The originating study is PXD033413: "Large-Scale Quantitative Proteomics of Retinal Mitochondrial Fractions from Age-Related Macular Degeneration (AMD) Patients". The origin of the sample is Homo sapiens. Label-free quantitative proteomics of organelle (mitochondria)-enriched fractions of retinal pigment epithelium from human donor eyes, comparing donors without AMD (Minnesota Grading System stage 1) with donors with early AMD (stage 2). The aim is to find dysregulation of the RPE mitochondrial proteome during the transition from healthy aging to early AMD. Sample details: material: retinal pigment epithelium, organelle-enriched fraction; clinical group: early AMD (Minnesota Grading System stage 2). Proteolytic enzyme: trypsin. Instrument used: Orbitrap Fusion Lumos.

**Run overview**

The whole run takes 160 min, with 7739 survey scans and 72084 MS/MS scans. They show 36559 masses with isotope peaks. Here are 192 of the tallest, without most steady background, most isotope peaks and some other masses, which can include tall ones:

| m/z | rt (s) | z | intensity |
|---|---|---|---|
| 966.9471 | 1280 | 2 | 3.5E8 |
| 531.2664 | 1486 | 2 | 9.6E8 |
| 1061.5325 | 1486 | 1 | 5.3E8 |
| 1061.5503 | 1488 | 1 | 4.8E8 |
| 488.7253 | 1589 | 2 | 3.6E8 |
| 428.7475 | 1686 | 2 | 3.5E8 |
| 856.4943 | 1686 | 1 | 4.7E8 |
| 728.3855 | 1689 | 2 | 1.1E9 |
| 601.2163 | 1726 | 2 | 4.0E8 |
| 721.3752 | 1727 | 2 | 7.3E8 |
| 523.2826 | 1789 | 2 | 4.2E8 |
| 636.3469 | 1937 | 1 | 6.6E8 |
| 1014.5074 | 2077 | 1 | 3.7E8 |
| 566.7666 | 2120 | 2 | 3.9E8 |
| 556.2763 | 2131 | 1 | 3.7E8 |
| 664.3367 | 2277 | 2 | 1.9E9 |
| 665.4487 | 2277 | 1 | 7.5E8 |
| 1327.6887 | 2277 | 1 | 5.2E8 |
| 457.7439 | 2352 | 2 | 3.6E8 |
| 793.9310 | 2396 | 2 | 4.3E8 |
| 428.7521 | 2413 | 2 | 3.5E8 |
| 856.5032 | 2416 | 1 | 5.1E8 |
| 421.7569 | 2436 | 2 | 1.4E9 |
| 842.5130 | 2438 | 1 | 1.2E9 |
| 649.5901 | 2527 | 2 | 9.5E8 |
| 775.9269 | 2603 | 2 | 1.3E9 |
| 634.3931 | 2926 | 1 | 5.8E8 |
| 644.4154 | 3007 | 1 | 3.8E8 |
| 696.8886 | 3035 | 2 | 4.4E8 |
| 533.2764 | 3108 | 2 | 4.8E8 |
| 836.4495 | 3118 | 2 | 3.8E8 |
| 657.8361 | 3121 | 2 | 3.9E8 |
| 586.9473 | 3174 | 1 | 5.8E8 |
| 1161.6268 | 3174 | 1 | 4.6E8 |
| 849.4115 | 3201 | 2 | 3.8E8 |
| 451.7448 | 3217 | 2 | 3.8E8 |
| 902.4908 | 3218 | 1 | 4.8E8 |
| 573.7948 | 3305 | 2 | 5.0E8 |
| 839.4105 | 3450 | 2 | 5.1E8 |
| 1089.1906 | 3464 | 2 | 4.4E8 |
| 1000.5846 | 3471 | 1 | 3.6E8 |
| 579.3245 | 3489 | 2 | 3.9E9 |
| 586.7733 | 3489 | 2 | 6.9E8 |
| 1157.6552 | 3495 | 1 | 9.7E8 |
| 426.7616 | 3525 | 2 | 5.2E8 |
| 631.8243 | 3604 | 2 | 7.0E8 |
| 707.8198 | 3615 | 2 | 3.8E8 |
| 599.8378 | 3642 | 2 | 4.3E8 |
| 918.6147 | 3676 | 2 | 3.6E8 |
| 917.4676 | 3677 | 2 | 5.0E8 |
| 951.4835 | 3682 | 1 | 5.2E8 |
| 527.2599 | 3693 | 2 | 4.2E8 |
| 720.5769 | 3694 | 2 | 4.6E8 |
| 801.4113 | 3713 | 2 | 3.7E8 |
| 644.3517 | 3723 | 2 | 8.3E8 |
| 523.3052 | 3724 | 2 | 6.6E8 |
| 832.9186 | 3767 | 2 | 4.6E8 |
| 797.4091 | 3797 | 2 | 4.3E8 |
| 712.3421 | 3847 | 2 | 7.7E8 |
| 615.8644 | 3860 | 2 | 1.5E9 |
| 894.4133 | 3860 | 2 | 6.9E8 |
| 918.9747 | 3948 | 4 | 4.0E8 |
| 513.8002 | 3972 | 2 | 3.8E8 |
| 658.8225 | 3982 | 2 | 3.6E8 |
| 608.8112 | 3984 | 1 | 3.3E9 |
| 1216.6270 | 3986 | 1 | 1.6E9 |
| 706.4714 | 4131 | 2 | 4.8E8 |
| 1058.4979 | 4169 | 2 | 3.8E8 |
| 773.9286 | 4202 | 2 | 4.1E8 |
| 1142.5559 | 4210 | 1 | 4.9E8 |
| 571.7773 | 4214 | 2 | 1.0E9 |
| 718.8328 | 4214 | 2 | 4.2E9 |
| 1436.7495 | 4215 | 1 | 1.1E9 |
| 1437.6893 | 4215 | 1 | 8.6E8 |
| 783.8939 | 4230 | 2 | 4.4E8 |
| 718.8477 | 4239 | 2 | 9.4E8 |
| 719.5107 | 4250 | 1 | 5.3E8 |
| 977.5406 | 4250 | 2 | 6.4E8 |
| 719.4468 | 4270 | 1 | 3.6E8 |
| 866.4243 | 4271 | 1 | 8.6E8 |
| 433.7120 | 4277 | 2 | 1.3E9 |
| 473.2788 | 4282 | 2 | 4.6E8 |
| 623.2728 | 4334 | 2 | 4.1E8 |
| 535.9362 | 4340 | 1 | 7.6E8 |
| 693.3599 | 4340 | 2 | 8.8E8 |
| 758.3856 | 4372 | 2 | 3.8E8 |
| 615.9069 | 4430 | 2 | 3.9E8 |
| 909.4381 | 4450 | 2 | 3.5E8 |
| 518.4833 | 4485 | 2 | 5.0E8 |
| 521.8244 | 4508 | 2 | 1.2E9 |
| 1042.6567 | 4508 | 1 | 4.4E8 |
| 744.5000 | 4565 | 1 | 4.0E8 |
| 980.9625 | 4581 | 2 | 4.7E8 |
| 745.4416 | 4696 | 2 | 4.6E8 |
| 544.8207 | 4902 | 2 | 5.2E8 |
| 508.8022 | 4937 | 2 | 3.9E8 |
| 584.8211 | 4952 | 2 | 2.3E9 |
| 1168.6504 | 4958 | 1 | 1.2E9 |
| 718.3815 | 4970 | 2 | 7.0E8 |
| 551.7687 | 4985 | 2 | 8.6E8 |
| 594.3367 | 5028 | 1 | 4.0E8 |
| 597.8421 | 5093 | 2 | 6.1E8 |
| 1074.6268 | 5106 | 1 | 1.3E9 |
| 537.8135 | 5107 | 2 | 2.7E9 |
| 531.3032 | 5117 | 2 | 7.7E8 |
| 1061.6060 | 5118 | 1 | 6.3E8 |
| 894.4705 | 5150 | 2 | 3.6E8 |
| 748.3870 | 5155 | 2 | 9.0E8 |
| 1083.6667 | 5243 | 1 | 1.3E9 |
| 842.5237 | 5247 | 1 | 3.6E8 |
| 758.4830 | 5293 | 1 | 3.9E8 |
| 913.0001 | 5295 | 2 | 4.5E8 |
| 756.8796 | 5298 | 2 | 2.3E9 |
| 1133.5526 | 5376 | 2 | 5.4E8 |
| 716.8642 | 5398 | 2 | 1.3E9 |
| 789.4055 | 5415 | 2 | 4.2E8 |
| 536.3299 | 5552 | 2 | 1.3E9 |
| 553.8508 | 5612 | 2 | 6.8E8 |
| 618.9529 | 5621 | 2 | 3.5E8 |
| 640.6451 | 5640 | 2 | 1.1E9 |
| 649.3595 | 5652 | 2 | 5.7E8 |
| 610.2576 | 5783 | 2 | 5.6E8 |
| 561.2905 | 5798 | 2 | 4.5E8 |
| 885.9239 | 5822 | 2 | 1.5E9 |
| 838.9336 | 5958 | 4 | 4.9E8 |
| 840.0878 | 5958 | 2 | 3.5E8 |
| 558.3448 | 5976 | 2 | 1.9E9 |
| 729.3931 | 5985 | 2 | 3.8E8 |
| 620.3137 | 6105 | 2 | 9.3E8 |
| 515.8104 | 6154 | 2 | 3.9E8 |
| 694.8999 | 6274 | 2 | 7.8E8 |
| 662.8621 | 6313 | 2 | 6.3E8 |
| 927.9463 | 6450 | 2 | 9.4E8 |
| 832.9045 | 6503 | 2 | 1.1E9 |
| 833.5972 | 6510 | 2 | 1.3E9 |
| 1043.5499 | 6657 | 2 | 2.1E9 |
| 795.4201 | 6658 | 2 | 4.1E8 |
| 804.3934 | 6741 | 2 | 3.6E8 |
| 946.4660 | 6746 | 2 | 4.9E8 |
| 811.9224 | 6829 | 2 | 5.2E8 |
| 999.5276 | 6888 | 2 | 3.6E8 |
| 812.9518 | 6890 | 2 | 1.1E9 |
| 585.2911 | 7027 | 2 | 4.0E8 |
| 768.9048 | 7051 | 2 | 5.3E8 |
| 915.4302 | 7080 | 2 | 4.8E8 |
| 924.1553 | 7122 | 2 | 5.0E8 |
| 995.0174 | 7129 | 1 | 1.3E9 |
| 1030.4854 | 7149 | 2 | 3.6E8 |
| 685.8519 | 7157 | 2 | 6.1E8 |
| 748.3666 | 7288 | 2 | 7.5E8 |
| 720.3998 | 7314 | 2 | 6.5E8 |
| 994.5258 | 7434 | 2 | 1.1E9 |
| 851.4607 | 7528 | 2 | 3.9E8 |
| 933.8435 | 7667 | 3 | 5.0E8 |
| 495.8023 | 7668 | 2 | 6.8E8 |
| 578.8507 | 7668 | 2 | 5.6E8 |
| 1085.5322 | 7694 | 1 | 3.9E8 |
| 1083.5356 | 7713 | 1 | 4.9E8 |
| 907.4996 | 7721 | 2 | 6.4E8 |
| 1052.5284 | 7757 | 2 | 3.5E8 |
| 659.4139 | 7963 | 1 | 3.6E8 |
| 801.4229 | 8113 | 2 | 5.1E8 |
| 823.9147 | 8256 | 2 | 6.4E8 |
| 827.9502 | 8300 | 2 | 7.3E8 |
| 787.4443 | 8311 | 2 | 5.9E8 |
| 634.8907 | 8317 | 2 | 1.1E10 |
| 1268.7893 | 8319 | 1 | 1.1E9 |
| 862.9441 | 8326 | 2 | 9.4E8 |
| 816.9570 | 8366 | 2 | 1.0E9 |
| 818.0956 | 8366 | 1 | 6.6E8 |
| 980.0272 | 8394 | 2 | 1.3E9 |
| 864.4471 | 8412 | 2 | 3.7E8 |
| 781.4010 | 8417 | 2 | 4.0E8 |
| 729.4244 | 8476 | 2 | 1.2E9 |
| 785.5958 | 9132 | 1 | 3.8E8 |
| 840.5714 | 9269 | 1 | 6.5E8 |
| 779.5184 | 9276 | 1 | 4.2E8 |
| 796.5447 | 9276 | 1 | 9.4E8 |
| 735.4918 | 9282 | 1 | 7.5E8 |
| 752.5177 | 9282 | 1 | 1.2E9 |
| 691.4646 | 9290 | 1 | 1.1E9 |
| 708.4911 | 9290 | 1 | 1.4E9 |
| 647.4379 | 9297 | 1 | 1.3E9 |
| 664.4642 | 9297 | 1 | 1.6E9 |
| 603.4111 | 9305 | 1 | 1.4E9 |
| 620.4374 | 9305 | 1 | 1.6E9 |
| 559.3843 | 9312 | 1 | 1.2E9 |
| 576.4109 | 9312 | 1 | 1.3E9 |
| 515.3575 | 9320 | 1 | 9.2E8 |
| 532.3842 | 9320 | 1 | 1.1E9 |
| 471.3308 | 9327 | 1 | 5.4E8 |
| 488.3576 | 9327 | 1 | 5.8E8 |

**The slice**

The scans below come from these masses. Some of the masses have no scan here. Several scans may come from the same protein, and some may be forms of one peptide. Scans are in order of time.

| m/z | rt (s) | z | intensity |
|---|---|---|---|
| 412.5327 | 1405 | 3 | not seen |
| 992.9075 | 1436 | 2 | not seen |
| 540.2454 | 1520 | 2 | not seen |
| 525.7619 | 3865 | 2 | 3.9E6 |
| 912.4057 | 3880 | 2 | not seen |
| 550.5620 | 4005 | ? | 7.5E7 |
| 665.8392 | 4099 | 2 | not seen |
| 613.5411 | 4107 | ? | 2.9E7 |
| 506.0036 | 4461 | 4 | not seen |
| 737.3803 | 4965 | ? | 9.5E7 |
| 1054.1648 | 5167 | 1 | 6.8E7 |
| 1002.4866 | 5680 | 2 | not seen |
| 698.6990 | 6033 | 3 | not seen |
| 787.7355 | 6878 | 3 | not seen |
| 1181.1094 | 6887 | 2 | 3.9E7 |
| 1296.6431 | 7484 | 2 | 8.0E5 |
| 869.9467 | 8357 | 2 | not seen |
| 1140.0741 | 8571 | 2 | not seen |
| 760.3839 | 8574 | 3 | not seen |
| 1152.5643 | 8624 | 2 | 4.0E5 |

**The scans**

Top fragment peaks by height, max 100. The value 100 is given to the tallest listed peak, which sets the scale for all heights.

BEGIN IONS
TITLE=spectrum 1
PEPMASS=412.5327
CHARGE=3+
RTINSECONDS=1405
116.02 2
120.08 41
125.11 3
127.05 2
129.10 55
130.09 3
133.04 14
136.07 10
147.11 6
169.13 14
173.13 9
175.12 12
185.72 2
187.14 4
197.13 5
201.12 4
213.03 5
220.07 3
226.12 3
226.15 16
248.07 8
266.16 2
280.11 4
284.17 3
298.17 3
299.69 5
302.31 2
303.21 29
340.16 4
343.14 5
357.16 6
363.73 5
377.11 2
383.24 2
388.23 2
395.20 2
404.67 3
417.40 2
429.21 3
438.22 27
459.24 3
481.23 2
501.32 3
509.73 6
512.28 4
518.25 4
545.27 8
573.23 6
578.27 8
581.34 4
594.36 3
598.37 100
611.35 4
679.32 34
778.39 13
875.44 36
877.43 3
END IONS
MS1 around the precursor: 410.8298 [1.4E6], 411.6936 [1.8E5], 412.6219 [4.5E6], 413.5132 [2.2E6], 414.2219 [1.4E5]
Top candidate: LSC[+57.0215]PVTC[+57.0215]DKR
Certainty: 99%
Protein: Beta-tectorin (TECTB, Q96PL2)
Annotated peaks:
mz,ion
133.04,imm(C(cam))
173.13,a2
175.12,y1
201.12,b2
298.17,internal PVT
303.21,y2
340.16,y5^2+
343.14,b3-18
357.16,internal C[+57.0215]PV
377.11,internal TC[+57.0215]D
429.21,y7-18^2+
438.22,y7^2+
509.73,y8-17^2+
573.23,internal PVTC[+57.0215]D
578.27,y4
679.32,y5
778.39,y6
875.44,y7

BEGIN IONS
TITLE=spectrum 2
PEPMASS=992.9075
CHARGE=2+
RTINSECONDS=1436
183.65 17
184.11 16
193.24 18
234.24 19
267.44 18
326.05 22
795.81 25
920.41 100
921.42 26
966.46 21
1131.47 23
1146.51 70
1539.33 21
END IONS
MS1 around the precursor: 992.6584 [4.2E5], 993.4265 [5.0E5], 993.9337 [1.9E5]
Top candidate: DQGPDGGPDPEPGSNSDSTR
Certainty: 60%
Protein: Anoctamin-8 (ANO8, Q9HCE9), if the peptide is right
Annotated peaks:
mz,ion
920.41,y9
1146.51,y11

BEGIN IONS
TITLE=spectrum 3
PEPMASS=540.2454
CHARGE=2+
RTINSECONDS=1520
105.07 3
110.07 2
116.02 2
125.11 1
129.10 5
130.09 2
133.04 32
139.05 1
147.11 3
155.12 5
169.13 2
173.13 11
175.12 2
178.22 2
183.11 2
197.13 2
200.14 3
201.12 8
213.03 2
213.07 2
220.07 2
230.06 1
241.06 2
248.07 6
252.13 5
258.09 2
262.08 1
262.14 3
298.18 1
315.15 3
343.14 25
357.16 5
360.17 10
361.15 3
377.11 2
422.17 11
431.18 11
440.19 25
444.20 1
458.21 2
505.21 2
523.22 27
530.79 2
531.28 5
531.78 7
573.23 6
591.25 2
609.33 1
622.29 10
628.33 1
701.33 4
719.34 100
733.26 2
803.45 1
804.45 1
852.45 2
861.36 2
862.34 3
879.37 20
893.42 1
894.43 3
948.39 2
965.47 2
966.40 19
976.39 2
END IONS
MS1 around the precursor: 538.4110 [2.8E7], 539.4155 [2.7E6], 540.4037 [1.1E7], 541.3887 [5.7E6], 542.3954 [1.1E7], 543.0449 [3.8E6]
Compared with scan 1, the neutral mass is about 156.10 Da lighter. Shared peaks include scan 1's b2. Moved by the same mass: that scan's y2 to 147.11 (y1 here), y4 to 422.17 (y3 here), y5 to 523.22 (y4 here), y6 to 622.29 (y5 here), y7 to 719.34 (y6 here).
Top candidate: LSC[+57.0215]PVTC[+57.0215]DK
Certainty: 99%
Protein: Beta-tectorin (TECTB, Q96PL2)
Annotated peaks:
mz,ion
129.10,y1-18
130.09,y1-17
133.04,imm(C(cam))
147.11,y1
169.13,internal PV-28
173.13,a2
183.11,b2-18
197.13,internal PV
201.12,b2
220.07,internal SC[+57.0215]-28
230.06,internal SC[+57.0215]-18
248.07,internal SC[+57.0215]
258.09,internal C[+57.0215]P
262.08,internal TC[+57.0215]
262.14,y2
298.18,internal PVT
343.14,b3-18
357.16,internal C[+57.0215]PV
360.17,y6^2+
361.15,b3
377.11,internal TC[+57.0215]D
422.17,y3
431.18,y7-18^2+
440.19,y7^2+
458.21,b4
505.21,y4-18
523.22,y4
573.23,internal PVTC[+57.0215]D
622.29,y5
701.33,y6-18
719.34,y6
861.36,y7-18
862.34,y7-17
879.37,y7
948.39,y8-18
966.40,y8

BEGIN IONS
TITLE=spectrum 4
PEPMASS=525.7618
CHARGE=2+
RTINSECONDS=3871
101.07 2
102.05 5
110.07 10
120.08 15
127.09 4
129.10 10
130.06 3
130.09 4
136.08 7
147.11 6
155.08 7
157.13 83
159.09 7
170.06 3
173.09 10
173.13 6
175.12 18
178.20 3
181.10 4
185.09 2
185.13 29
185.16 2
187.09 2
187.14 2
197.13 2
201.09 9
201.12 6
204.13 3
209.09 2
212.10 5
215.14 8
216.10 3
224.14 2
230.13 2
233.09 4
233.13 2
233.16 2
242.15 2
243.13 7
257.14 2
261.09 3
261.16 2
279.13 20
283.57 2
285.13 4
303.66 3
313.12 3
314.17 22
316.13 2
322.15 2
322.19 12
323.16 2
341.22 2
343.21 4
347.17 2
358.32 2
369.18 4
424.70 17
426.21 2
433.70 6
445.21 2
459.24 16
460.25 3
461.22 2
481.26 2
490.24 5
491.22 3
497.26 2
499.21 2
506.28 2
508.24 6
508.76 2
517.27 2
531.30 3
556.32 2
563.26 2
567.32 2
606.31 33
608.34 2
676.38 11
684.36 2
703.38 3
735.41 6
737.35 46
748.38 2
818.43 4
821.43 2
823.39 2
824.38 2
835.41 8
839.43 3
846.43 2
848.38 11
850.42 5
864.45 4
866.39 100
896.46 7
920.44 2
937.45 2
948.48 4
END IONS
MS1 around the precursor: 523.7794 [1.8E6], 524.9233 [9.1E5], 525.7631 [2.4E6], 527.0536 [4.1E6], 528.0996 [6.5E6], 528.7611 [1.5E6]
Top candidate: AIEMFHFR
Certainty: 99%
Protein: Acyl-coenzyme A thioesterase 11 (ACOT11, Q8WXI4)
Annotated peaks:
mz,ion
102.05,imm(E)
110.07,imm(H)
120.08,imm(F)
157.13,a2
175.12,y1
185.13,b2
215.14,internal IE-28
233.09,internal EM-28
243.13,internal IE
257.14,internal FH-28
261.09,internal EM
285.13,internal FH
303.66,y4^2+
314.17,b3
322.19,y2
369.18,y5^2+
424.70,y6-18^2+
433.70,y6^2+
445.21,b4
459.24,y3
490.24,y7^2+
606.31,y4
737.35,y5
848.38,y6-18
866.39,y6

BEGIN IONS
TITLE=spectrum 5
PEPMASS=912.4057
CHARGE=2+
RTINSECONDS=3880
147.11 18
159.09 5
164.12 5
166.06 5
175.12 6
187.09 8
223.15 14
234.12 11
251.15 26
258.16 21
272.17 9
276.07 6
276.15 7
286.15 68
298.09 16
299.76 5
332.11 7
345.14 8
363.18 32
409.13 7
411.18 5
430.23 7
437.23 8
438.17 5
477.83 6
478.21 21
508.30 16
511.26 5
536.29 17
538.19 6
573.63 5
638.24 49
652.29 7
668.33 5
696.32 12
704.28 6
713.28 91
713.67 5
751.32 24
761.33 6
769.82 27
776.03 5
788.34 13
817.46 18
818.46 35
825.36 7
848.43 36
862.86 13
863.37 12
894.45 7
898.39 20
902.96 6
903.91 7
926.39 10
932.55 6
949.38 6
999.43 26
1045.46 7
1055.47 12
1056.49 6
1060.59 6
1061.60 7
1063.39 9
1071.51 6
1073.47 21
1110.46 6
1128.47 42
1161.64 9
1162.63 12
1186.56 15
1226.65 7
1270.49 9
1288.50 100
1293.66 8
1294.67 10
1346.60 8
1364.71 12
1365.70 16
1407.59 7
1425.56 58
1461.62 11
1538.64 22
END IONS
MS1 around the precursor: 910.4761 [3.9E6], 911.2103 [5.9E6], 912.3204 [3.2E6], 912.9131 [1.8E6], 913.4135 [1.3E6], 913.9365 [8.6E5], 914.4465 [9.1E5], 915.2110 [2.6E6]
Top candidate: VWLHC[+57.0215]ETFIC[+57.0215]DSEK
Certainty: 99%
Protein: Beta-tectorin (TECTB, Q96PL2)
Annotated peaks:
mz,ion
147.11,y1
159.09,imm(W)
223.15,internal LH-28
251.15,internal LH
258.16,a2
276.15,y2
286.15,b2
298.09,internal HC[+57.0215]
363.18,y3
478.21,y4
508.30,a4
536.29,b4
538.19,internal C[+57.0215]ETF
638.24,y5
668.33,a5
696.32,b5
704.28,y11-18^2+
713.28,y11^2+
751.32,y6
761.33,y12-17^2+
769.82,y12^2+
825.36,b6
862.86,y13^2+
898.39,y7
999.43,y8
1055.47,b8-18
1073.47,b8
1110.46,y9-18
1128.47,y9
1186.56,b9
1270.49,y10-18
1288.50,y10
1346.60,b10
1425.56,y11
1461.62,b11
1538.64,y12

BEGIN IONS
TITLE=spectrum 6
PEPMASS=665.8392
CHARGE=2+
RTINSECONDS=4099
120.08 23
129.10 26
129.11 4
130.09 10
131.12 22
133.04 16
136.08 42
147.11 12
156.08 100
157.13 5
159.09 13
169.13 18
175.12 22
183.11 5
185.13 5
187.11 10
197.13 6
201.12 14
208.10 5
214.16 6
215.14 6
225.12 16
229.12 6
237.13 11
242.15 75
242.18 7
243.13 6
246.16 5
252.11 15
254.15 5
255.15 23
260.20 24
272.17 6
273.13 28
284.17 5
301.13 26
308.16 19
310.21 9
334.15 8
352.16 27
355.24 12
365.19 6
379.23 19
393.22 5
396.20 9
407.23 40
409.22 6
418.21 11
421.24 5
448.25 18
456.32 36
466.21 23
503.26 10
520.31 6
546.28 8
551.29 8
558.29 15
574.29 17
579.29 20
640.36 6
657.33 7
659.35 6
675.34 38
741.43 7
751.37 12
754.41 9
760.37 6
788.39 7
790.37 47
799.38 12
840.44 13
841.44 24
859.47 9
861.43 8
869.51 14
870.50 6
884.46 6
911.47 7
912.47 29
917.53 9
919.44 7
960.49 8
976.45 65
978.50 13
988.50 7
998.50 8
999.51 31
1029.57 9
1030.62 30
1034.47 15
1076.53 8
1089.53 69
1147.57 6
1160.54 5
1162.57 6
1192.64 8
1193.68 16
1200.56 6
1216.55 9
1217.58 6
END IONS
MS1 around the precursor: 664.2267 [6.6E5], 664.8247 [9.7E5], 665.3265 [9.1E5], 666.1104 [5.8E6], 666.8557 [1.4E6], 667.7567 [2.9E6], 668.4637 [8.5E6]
Top candidate: LQIWDTAGQE[+14.0157]R
Certainty: 60%
Could also be: LQLWDTAGQE[+14.0157]R [15%]
Leucine and isoleucine cannot be told apart here.
Protein: Ras-related protein Rab-1A (RAB1A, P62820) (or a close relative), if the peptide is right
Annotated peaks for the leading candidate:
mz,ion
159.09,imm(W)
175.12,y1
214.16,a2
225.12,b2-17
242.15,b2
355.24,b3
503.26,y4
574.29,y5
657.33,prec-17^2+
675.34,y6
790.37,y7
976.45,y8
1089.53,y9
1200.56,y10-17
1217.58,y10

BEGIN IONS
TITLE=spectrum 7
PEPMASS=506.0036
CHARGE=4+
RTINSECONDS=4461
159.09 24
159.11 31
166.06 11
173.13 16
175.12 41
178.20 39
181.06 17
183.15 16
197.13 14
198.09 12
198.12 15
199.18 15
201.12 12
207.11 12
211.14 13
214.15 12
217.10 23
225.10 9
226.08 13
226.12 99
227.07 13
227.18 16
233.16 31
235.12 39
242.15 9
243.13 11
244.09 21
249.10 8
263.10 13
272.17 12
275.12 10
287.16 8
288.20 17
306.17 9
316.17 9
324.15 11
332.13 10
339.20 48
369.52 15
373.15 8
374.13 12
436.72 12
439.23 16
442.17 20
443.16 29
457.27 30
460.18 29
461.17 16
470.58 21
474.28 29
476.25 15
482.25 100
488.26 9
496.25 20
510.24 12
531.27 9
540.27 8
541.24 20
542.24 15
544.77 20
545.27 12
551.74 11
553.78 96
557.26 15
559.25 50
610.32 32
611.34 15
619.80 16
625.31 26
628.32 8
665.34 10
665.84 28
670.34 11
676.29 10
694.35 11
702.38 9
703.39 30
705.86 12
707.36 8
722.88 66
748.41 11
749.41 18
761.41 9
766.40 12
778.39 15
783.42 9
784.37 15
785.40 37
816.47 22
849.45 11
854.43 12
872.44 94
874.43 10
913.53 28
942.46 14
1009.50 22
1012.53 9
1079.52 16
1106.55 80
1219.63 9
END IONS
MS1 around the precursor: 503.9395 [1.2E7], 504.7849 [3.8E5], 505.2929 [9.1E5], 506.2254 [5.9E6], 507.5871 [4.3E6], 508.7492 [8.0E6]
Top candidate: QDFSVPQLPHSSSHWLR
Certainty: 99%
Protein: Melanocyte protein PMEL (PMEL, P40967)
Annotated peaks:
mz,ion
159.09,imm(W)
175.12,y1
183.15,internal LP-28
197.13,internal VP
198.12,internal PQ-28
211.14,internal LP
214.15,internal QL-28
225.10,internal HS
226.08,b2-18
226.12,internal PQ
227.07,b2-17
235.12,internal PH
242.15,internal QL
244.09,b2
263.10,internal DF
288.20,y2
306.17,y4^2+
324.15,internal HW
339.20,internal PQL
369.52,y9^3+
373.15,b3-18
374.13,b3-17
436.72,y7^2+
460.18,b4-18
461.17,b4-17
474.28,y3
482.25,y12^3+
496.25,y8-18^2+
544.77,y9-18^2+
545.27,y9-17^2+
553.78,y9^2+
559.25,b5-18
610.32,y10^2+
611.34,y4
665.84,y11-17^2+
722.88,y12^2+
784.37,b7-18
785.40,y6
854.43,y7-18
872.44,y7
1009.50,y8
1106.55,y9
1219.63,y10

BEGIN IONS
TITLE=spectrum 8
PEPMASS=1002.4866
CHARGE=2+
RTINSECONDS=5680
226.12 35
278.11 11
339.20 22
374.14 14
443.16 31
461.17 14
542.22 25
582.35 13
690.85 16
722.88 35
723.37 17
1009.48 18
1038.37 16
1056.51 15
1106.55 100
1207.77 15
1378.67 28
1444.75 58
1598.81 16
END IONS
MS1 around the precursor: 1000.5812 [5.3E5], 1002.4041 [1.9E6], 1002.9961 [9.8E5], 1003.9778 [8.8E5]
Relative to scan 7, the neutral mass is about 17.03 Da lighter. Shared peaks include that scan's y8, y9 and y12^2+.
Top candidate: [-17.0265]-QDFSVPQLPHSSSHWLR
Certainty: 90%
Protein: Melanocyte protein PMEL (PMEL, P40967)
Annotated peaks:
mz,ion
226.12,internal PQ
339.20,internal PQL
374.14,b3
443.16,b4-18
461.17,b4
542.22,b5-18
722.88,y12^2+
1009.48,y8
1106.55,y9
1444.75,y12

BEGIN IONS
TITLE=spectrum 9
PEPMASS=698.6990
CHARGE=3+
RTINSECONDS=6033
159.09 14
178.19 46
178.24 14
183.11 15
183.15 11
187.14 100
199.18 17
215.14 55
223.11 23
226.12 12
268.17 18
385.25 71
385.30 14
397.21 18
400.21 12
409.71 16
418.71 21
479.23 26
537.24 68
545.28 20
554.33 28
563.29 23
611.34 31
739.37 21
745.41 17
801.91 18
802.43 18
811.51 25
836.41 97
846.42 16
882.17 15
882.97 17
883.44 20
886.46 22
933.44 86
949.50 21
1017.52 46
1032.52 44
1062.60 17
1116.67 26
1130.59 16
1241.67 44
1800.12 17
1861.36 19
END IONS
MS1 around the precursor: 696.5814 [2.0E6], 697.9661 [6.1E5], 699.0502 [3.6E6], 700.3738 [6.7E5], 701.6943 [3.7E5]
Top candidate: HGDVGAPIADVILPGAAYTEK
Certainty: 90%
Protein: NADH-ubiquinone oxidoreductase 75 kDa subunit, mitochondrial (NDUFS1, P28331)
Annotated peaks:
mz,ion
226.12,internal GAP
268.17,internal LPG
397.21,internal PIAD
409.71,b9^2+
418.71,y8^2+
537.24,b6
739.37,y7
836.41,y8
933.44,b10
949.50,y9
1032.52,b11
1062.60,y10

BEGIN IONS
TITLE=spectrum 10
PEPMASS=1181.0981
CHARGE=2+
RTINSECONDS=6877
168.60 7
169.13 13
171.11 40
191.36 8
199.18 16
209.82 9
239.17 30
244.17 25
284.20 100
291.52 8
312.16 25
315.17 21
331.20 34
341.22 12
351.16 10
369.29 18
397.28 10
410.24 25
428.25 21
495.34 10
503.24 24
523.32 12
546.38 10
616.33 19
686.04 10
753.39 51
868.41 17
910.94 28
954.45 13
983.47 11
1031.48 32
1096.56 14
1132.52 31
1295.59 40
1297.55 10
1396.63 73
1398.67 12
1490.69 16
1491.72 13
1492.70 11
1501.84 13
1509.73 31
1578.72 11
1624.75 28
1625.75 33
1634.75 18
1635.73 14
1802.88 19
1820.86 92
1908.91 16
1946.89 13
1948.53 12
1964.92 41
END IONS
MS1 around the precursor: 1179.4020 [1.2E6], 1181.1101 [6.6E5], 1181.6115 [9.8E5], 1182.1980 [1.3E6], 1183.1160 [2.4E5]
Top candidate: VALIGSPVDLTYTYDHLGDSPK
Certainty: 99%
Protein: NADH-ubiquinone oxidoreductase 75 kDa subunit, mitochondrial (NDUFS1, P28331)
Annotated peaks:
mz,ion
171.11,b2
244.17,y2
284.20,b3
312.16,internal PVD
331.20,y3
369.29,a4
397.28,b4
503.24,y5
523.32,b6-18
616.33,y6
753.39,y7
868.41,y8
910.94,y16^2+
954.45,y17^2+
1031.48,y9
1132.52,y10
1295.59,y11
1396.63,y12
1491.72,y13-18
1492.70,y13-17
1509.73,y13
1624.75,y14
1625.75,y14 isotope
1802.88,y16-18
1820.86,y16
1946.89,y18-18
1964.92,y18

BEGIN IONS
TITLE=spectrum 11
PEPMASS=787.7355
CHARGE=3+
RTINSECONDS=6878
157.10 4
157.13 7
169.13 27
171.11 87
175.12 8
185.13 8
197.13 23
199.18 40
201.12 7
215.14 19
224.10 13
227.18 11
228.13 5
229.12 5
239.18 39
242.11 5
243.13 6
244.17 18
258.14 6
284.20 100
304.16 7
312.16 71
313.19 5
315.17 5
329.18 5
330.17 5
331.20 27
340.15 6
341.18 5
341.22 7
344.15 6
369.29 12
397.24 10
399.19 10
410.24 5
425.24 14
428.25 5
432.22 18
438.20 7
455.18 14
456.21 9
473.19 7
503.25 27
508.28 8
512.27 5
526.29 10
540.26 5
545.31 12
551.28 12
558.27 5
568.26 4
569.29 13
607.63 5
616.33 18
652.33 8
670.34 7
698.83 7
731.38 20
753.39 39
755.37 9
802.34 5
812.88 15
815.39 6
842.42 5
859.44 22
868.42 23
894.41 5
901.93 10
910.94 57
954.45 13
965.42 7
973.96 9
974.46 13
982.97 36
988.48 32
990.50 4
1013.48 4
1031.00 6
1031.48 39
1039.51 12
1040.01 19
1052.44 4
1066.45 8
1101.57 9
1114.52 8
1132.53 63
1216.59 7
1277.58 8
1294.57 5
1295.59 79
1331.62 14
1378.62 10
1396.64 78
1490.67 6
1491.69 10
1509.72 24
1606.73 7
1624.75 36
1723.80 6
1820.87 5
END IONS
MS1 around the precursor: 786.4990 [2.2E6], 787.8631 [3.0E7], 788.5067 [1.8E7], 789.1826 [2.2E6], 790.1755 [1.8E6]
Same neutral mass as scan 10, at another charge and at about the same time. Shared peaks include that scan's y10, y11, y12, y13, y14, y16, y16^2+ and y17^2+.
Top candidate: VALIGSPVDLTYTYDHLGDSPK
Certainty: 99%
Protein: NADH-ubiquinone oxidoreductase 75 kDa subunit, mitochondrial (NDUFS1, P28331)
Annotated peaks:
mz,ion
157.10,y3-18^2+
157.13,internal AL-28
169.13,internal PV-28
171.11,b2
185.13,internal AL
197.13,internal PV
199.18,internal LI-28
201.12,internal DL-28
215.14,internal LT
224.10,internal GSP-18
227.18,internal LI
229.12,internal DL
242.11,internal GSP
244.17,y2
258.14,internal IGS
284.20,b3
312.16,internal PVD
313.19,y3-18
330.17,internal DLT
331.20,y3
341.18,internal GSPV
399.19,internal SPVD
425.24,internal PVDL
503.25,y5
526.29,internal PVDLT
616.33,y6
698.83,y12^2+
753.39,y7
812.88,y14^2+
868.42,y8
901.93,y16-18^2+
910.94,y16^2+
954.45,y17^2+
973.96,y18-18^2+
974.46,y18-18^2+ isotope
982.97,y18^2+
1013.48,y9-18
1031.00,y19-17^2+
1031.48,y9
1039.51,y19^2+
1040.01,y19^2+ isotope
1114.52,y10-18
1132.53,y10
1277.58,y11-18
1295.59,y11
1378.62,y12-18
1396.64,y12
1509.72,y13
1606.73,y14-18
1624.75,y14
1723.80,y15
1820.87,y16
Another precursor seems to contribute: ELDDLEQWIQER/2 at m/z 787.38, with y1 175.12, b2 243.13, y2 304.16, y3 432.22, b4 473.19, y4 545.31, y5 731.38, y6 859.44, y7 988.48, y8 1101.57, y9 1216.59, y10 1331.62

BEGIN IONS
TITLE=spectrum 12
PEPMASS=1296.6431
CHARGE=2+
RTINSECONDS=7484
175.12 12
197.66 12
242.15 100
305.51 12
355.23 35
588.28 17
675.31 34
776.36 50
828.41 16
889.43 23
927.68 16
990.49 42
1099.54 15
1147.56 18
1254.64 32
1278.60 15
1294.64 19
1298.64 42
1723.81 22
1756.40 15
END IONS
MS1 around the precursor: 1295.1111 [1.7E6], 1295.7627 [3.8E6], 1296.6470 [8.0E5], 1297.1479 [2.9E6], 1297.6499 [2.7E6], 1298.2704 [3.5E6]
Top candidate: LQIWDTAGQ[+0.9840]ERFRTITSSYYR
Certainty: 85%
Protein: Ras-related protein Rab-1A (RAB1A, P62820) (or a close relative)
Annotated peaks:
mz,ion
175.12,y1
242.15,b2
355.23,b3
588.28,y4
675.31,y5
776.36,y6
889.43,y7
990.49,y8

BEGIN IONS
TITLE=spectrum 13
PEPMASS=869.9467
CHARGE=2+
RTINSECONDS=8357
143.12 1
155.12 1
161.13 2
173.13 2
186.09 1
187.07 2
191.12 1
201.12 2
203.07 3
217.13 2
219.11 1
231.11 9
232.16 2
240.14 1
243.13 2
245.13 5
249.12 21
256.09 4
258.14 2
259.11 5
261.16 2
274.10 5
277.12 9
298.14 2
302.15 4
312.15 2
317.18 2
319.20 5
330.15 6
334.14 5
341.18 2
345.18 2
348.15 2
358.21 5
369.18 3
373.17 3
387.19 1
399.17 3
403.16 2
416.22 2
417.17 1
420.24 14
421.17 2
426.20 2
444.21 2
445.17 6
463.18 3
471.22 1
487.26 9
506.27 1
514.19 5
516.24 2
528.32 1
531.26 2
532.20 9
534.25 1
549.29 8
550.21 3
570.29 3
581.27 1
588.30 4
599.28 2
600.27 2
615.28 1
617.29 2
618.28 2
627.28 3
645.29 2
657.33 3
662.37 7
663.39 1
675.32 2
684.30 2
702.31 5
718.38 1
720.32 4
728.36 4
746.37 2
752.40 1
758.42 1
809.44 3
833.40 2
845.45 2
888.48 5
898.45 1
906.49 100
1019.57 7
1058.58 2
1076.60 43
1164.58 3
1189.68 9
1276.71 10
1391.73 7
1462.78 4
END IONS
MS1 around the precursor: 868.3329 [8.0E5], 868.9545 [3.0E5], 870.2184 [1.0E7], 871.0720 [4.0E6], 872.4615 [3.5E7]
Top candidate: not identified

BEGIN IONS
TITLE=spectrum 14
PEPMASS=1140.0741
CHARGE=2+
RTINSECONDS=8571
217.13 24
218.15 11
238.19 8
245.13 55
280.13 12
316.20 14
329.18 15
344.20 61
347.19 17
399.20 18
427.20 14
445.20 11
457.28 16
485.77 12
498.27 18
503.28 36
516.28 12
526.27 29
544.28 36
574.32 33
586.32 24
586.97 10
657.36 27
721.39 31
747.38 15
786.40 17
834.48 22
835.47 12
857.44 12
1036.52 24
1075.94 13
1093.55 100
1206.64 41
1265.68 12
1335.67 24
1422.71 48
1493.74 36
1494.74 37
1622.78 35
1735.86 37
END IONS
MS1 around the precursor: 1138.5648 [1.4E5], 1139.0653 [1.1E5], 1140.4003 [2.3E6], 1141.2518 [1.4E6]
Top candidate: EAPFVLEASEIGSDLFAGVEAK
Certainty: 99%
Protein: Beta-tectorin (TECTB, Q96PL2)
Annotated peaks:
mz,ion
217.13,internal PF-28
218.15,y2
245.13,internal PF
280.13,b3-18
329.18,y3-18
344.20,internal PFV
347.19,y3
427.20,b4-18
445.20,b4
457.28,internal PFVL
503.28,y5
516.28,a5
526.27,b5-18
544.28,b5
574.32,y6
586.32,internal PFVLE
657.36,b6
721.39,y7
747.38,y15^2+
786.40,b7
857.44,b8
1093.55,y11
1206.64,y12
1335.67,y13
1422.71,y14
1493.74,y15
1494.74,y15 isotope
1622.78,y16
1735.86,y17

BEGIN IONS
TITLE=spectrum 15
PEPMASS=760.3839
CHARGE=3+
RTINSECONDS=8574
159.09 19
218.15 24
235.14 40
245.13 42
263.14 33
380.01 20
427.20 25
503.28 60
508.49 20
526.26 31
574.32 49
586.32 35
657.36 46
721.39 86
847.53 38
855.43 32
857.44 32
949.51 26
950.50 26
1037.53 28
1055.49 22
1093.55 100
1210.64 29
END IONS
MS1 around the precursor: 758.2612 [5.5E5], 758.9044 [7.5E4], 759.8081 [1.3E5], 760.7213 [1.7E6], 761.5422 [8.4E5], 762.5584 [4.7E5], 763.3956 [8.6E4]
Same neutral mass as scan 14, in a different charge state and at about the same time. Shared peaks include that scan's b6, b8, y2, y5, y6, y7 and y11.
Top candidate: EAPFVLEASEIGSDLFAGVEAK
Certainty: 90%
Protein: Beta-tectorin (TECTB, Q96PL2)
Annotated peaks:
mz,ion
218.15,y2
245.13,internal PF
427.20,b4-18
503.28,y5
526.26,b5-18
574.32,y6
657.36,b6
721.39,y7
857.44,b8
949.51,y9
1055.49,b10-18
1093.55,y11

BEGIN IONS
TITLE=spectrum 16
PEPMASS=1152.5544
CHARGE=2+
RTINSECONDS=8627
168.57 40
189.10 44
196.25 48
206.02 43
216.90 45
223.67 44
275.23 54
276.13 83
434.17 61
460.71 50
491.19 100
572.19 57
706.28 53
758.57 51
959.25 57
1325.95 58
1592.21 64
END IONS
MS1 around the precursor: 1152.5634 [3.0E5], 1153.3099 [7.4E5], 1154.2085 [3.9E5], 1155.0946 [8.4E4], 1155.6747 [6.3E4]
Top candidate: FQTIDIEPDIEALLSQGPSC[+57.0215]A
Certainty: 60%
Protein: Glutathione peroxidase 1 (GPX1, P07203), if the peptide is right
Annotated peaks:
mz,ion
276.13,b2
434.17,y4
491.19,y5
706.28,y7

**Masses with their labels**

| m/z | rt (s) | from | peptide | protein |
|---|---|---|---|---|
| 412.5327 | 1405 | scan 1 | LSC[+57.0215]PVTC[+57.0215]DKR | TECTB |
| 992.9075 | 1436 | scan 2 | DQGPDGGPDPEPGSNSDSTR (uncertain) | ANO8, if the peptide is right |
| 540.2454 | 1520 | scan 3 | LSC[+57.0215]PVTC[+57.0215]DK | TECTB |
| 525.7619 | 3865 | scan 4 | AIEMFHFR | ACOT11 |
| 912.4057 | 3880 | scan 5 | VWLHC[+57.0215]ETFIC[+57.0215]DSEK | TECTB |
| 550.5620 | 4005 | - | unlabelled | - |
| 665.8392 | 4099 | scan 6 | LQIWDTAGQE[+14.0157]R (uncertain) | RAB1A (or a close relative), if the peptide is right |
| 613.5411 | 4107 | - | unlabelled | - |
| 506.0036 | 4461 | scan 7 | QDFSVPQLPHSSSHWLR | PMEL |
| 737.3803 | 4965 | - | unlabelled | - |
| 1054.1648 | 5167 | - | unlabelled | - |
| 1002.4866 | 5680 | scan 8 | [-17.0265]-QDFSVPQLPHSSSHWLR | PMEL |
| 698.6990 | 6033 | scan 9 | HGDVGAPIADVILPGAAYTEK | NDUFS1 |
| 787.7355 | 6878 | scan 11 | VALIGSPVDLTYTYDHLGDSPK | NDUFS1 |
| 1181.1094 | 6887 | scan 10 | VALIGSPVDLTYTYDHLGDSPK | NDUFS1 |
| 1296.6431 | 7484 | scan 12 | LQIWDTAGQ[+0.9840]ERFRTITSSYYR | RAB1A (or a close relative) |
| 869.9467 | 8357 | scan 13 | unlabelled | - |
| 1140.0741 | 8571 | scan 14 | EAPFVLEASEIGSDLFAGVEAK | TECTB |
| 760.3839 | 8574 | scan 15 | EAPFVLEASEIGSDLFAGVEAK | TECTB |
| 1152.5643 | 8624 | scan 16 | FQTIDIEPDIEALLSQGPSC[+57.0215]A (uncertain) | GPX1, if the peptide is right |

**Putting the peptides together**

- Scans 1, 3, 5, 14 and 15: 4 peptides of Beta-tectorin (TECTB, Q96PL2). These scans cover residues 170-191 and 260-283 of its 329 residues.
- Scans 9, 10 and 11: 2 peptides of NADH-ubiquinone oxidoreductase 75 kDa subunit, mitochondrial (NDUFS1, P28331). These scans cover residues 429-450 and 572-592 of its 727 residues.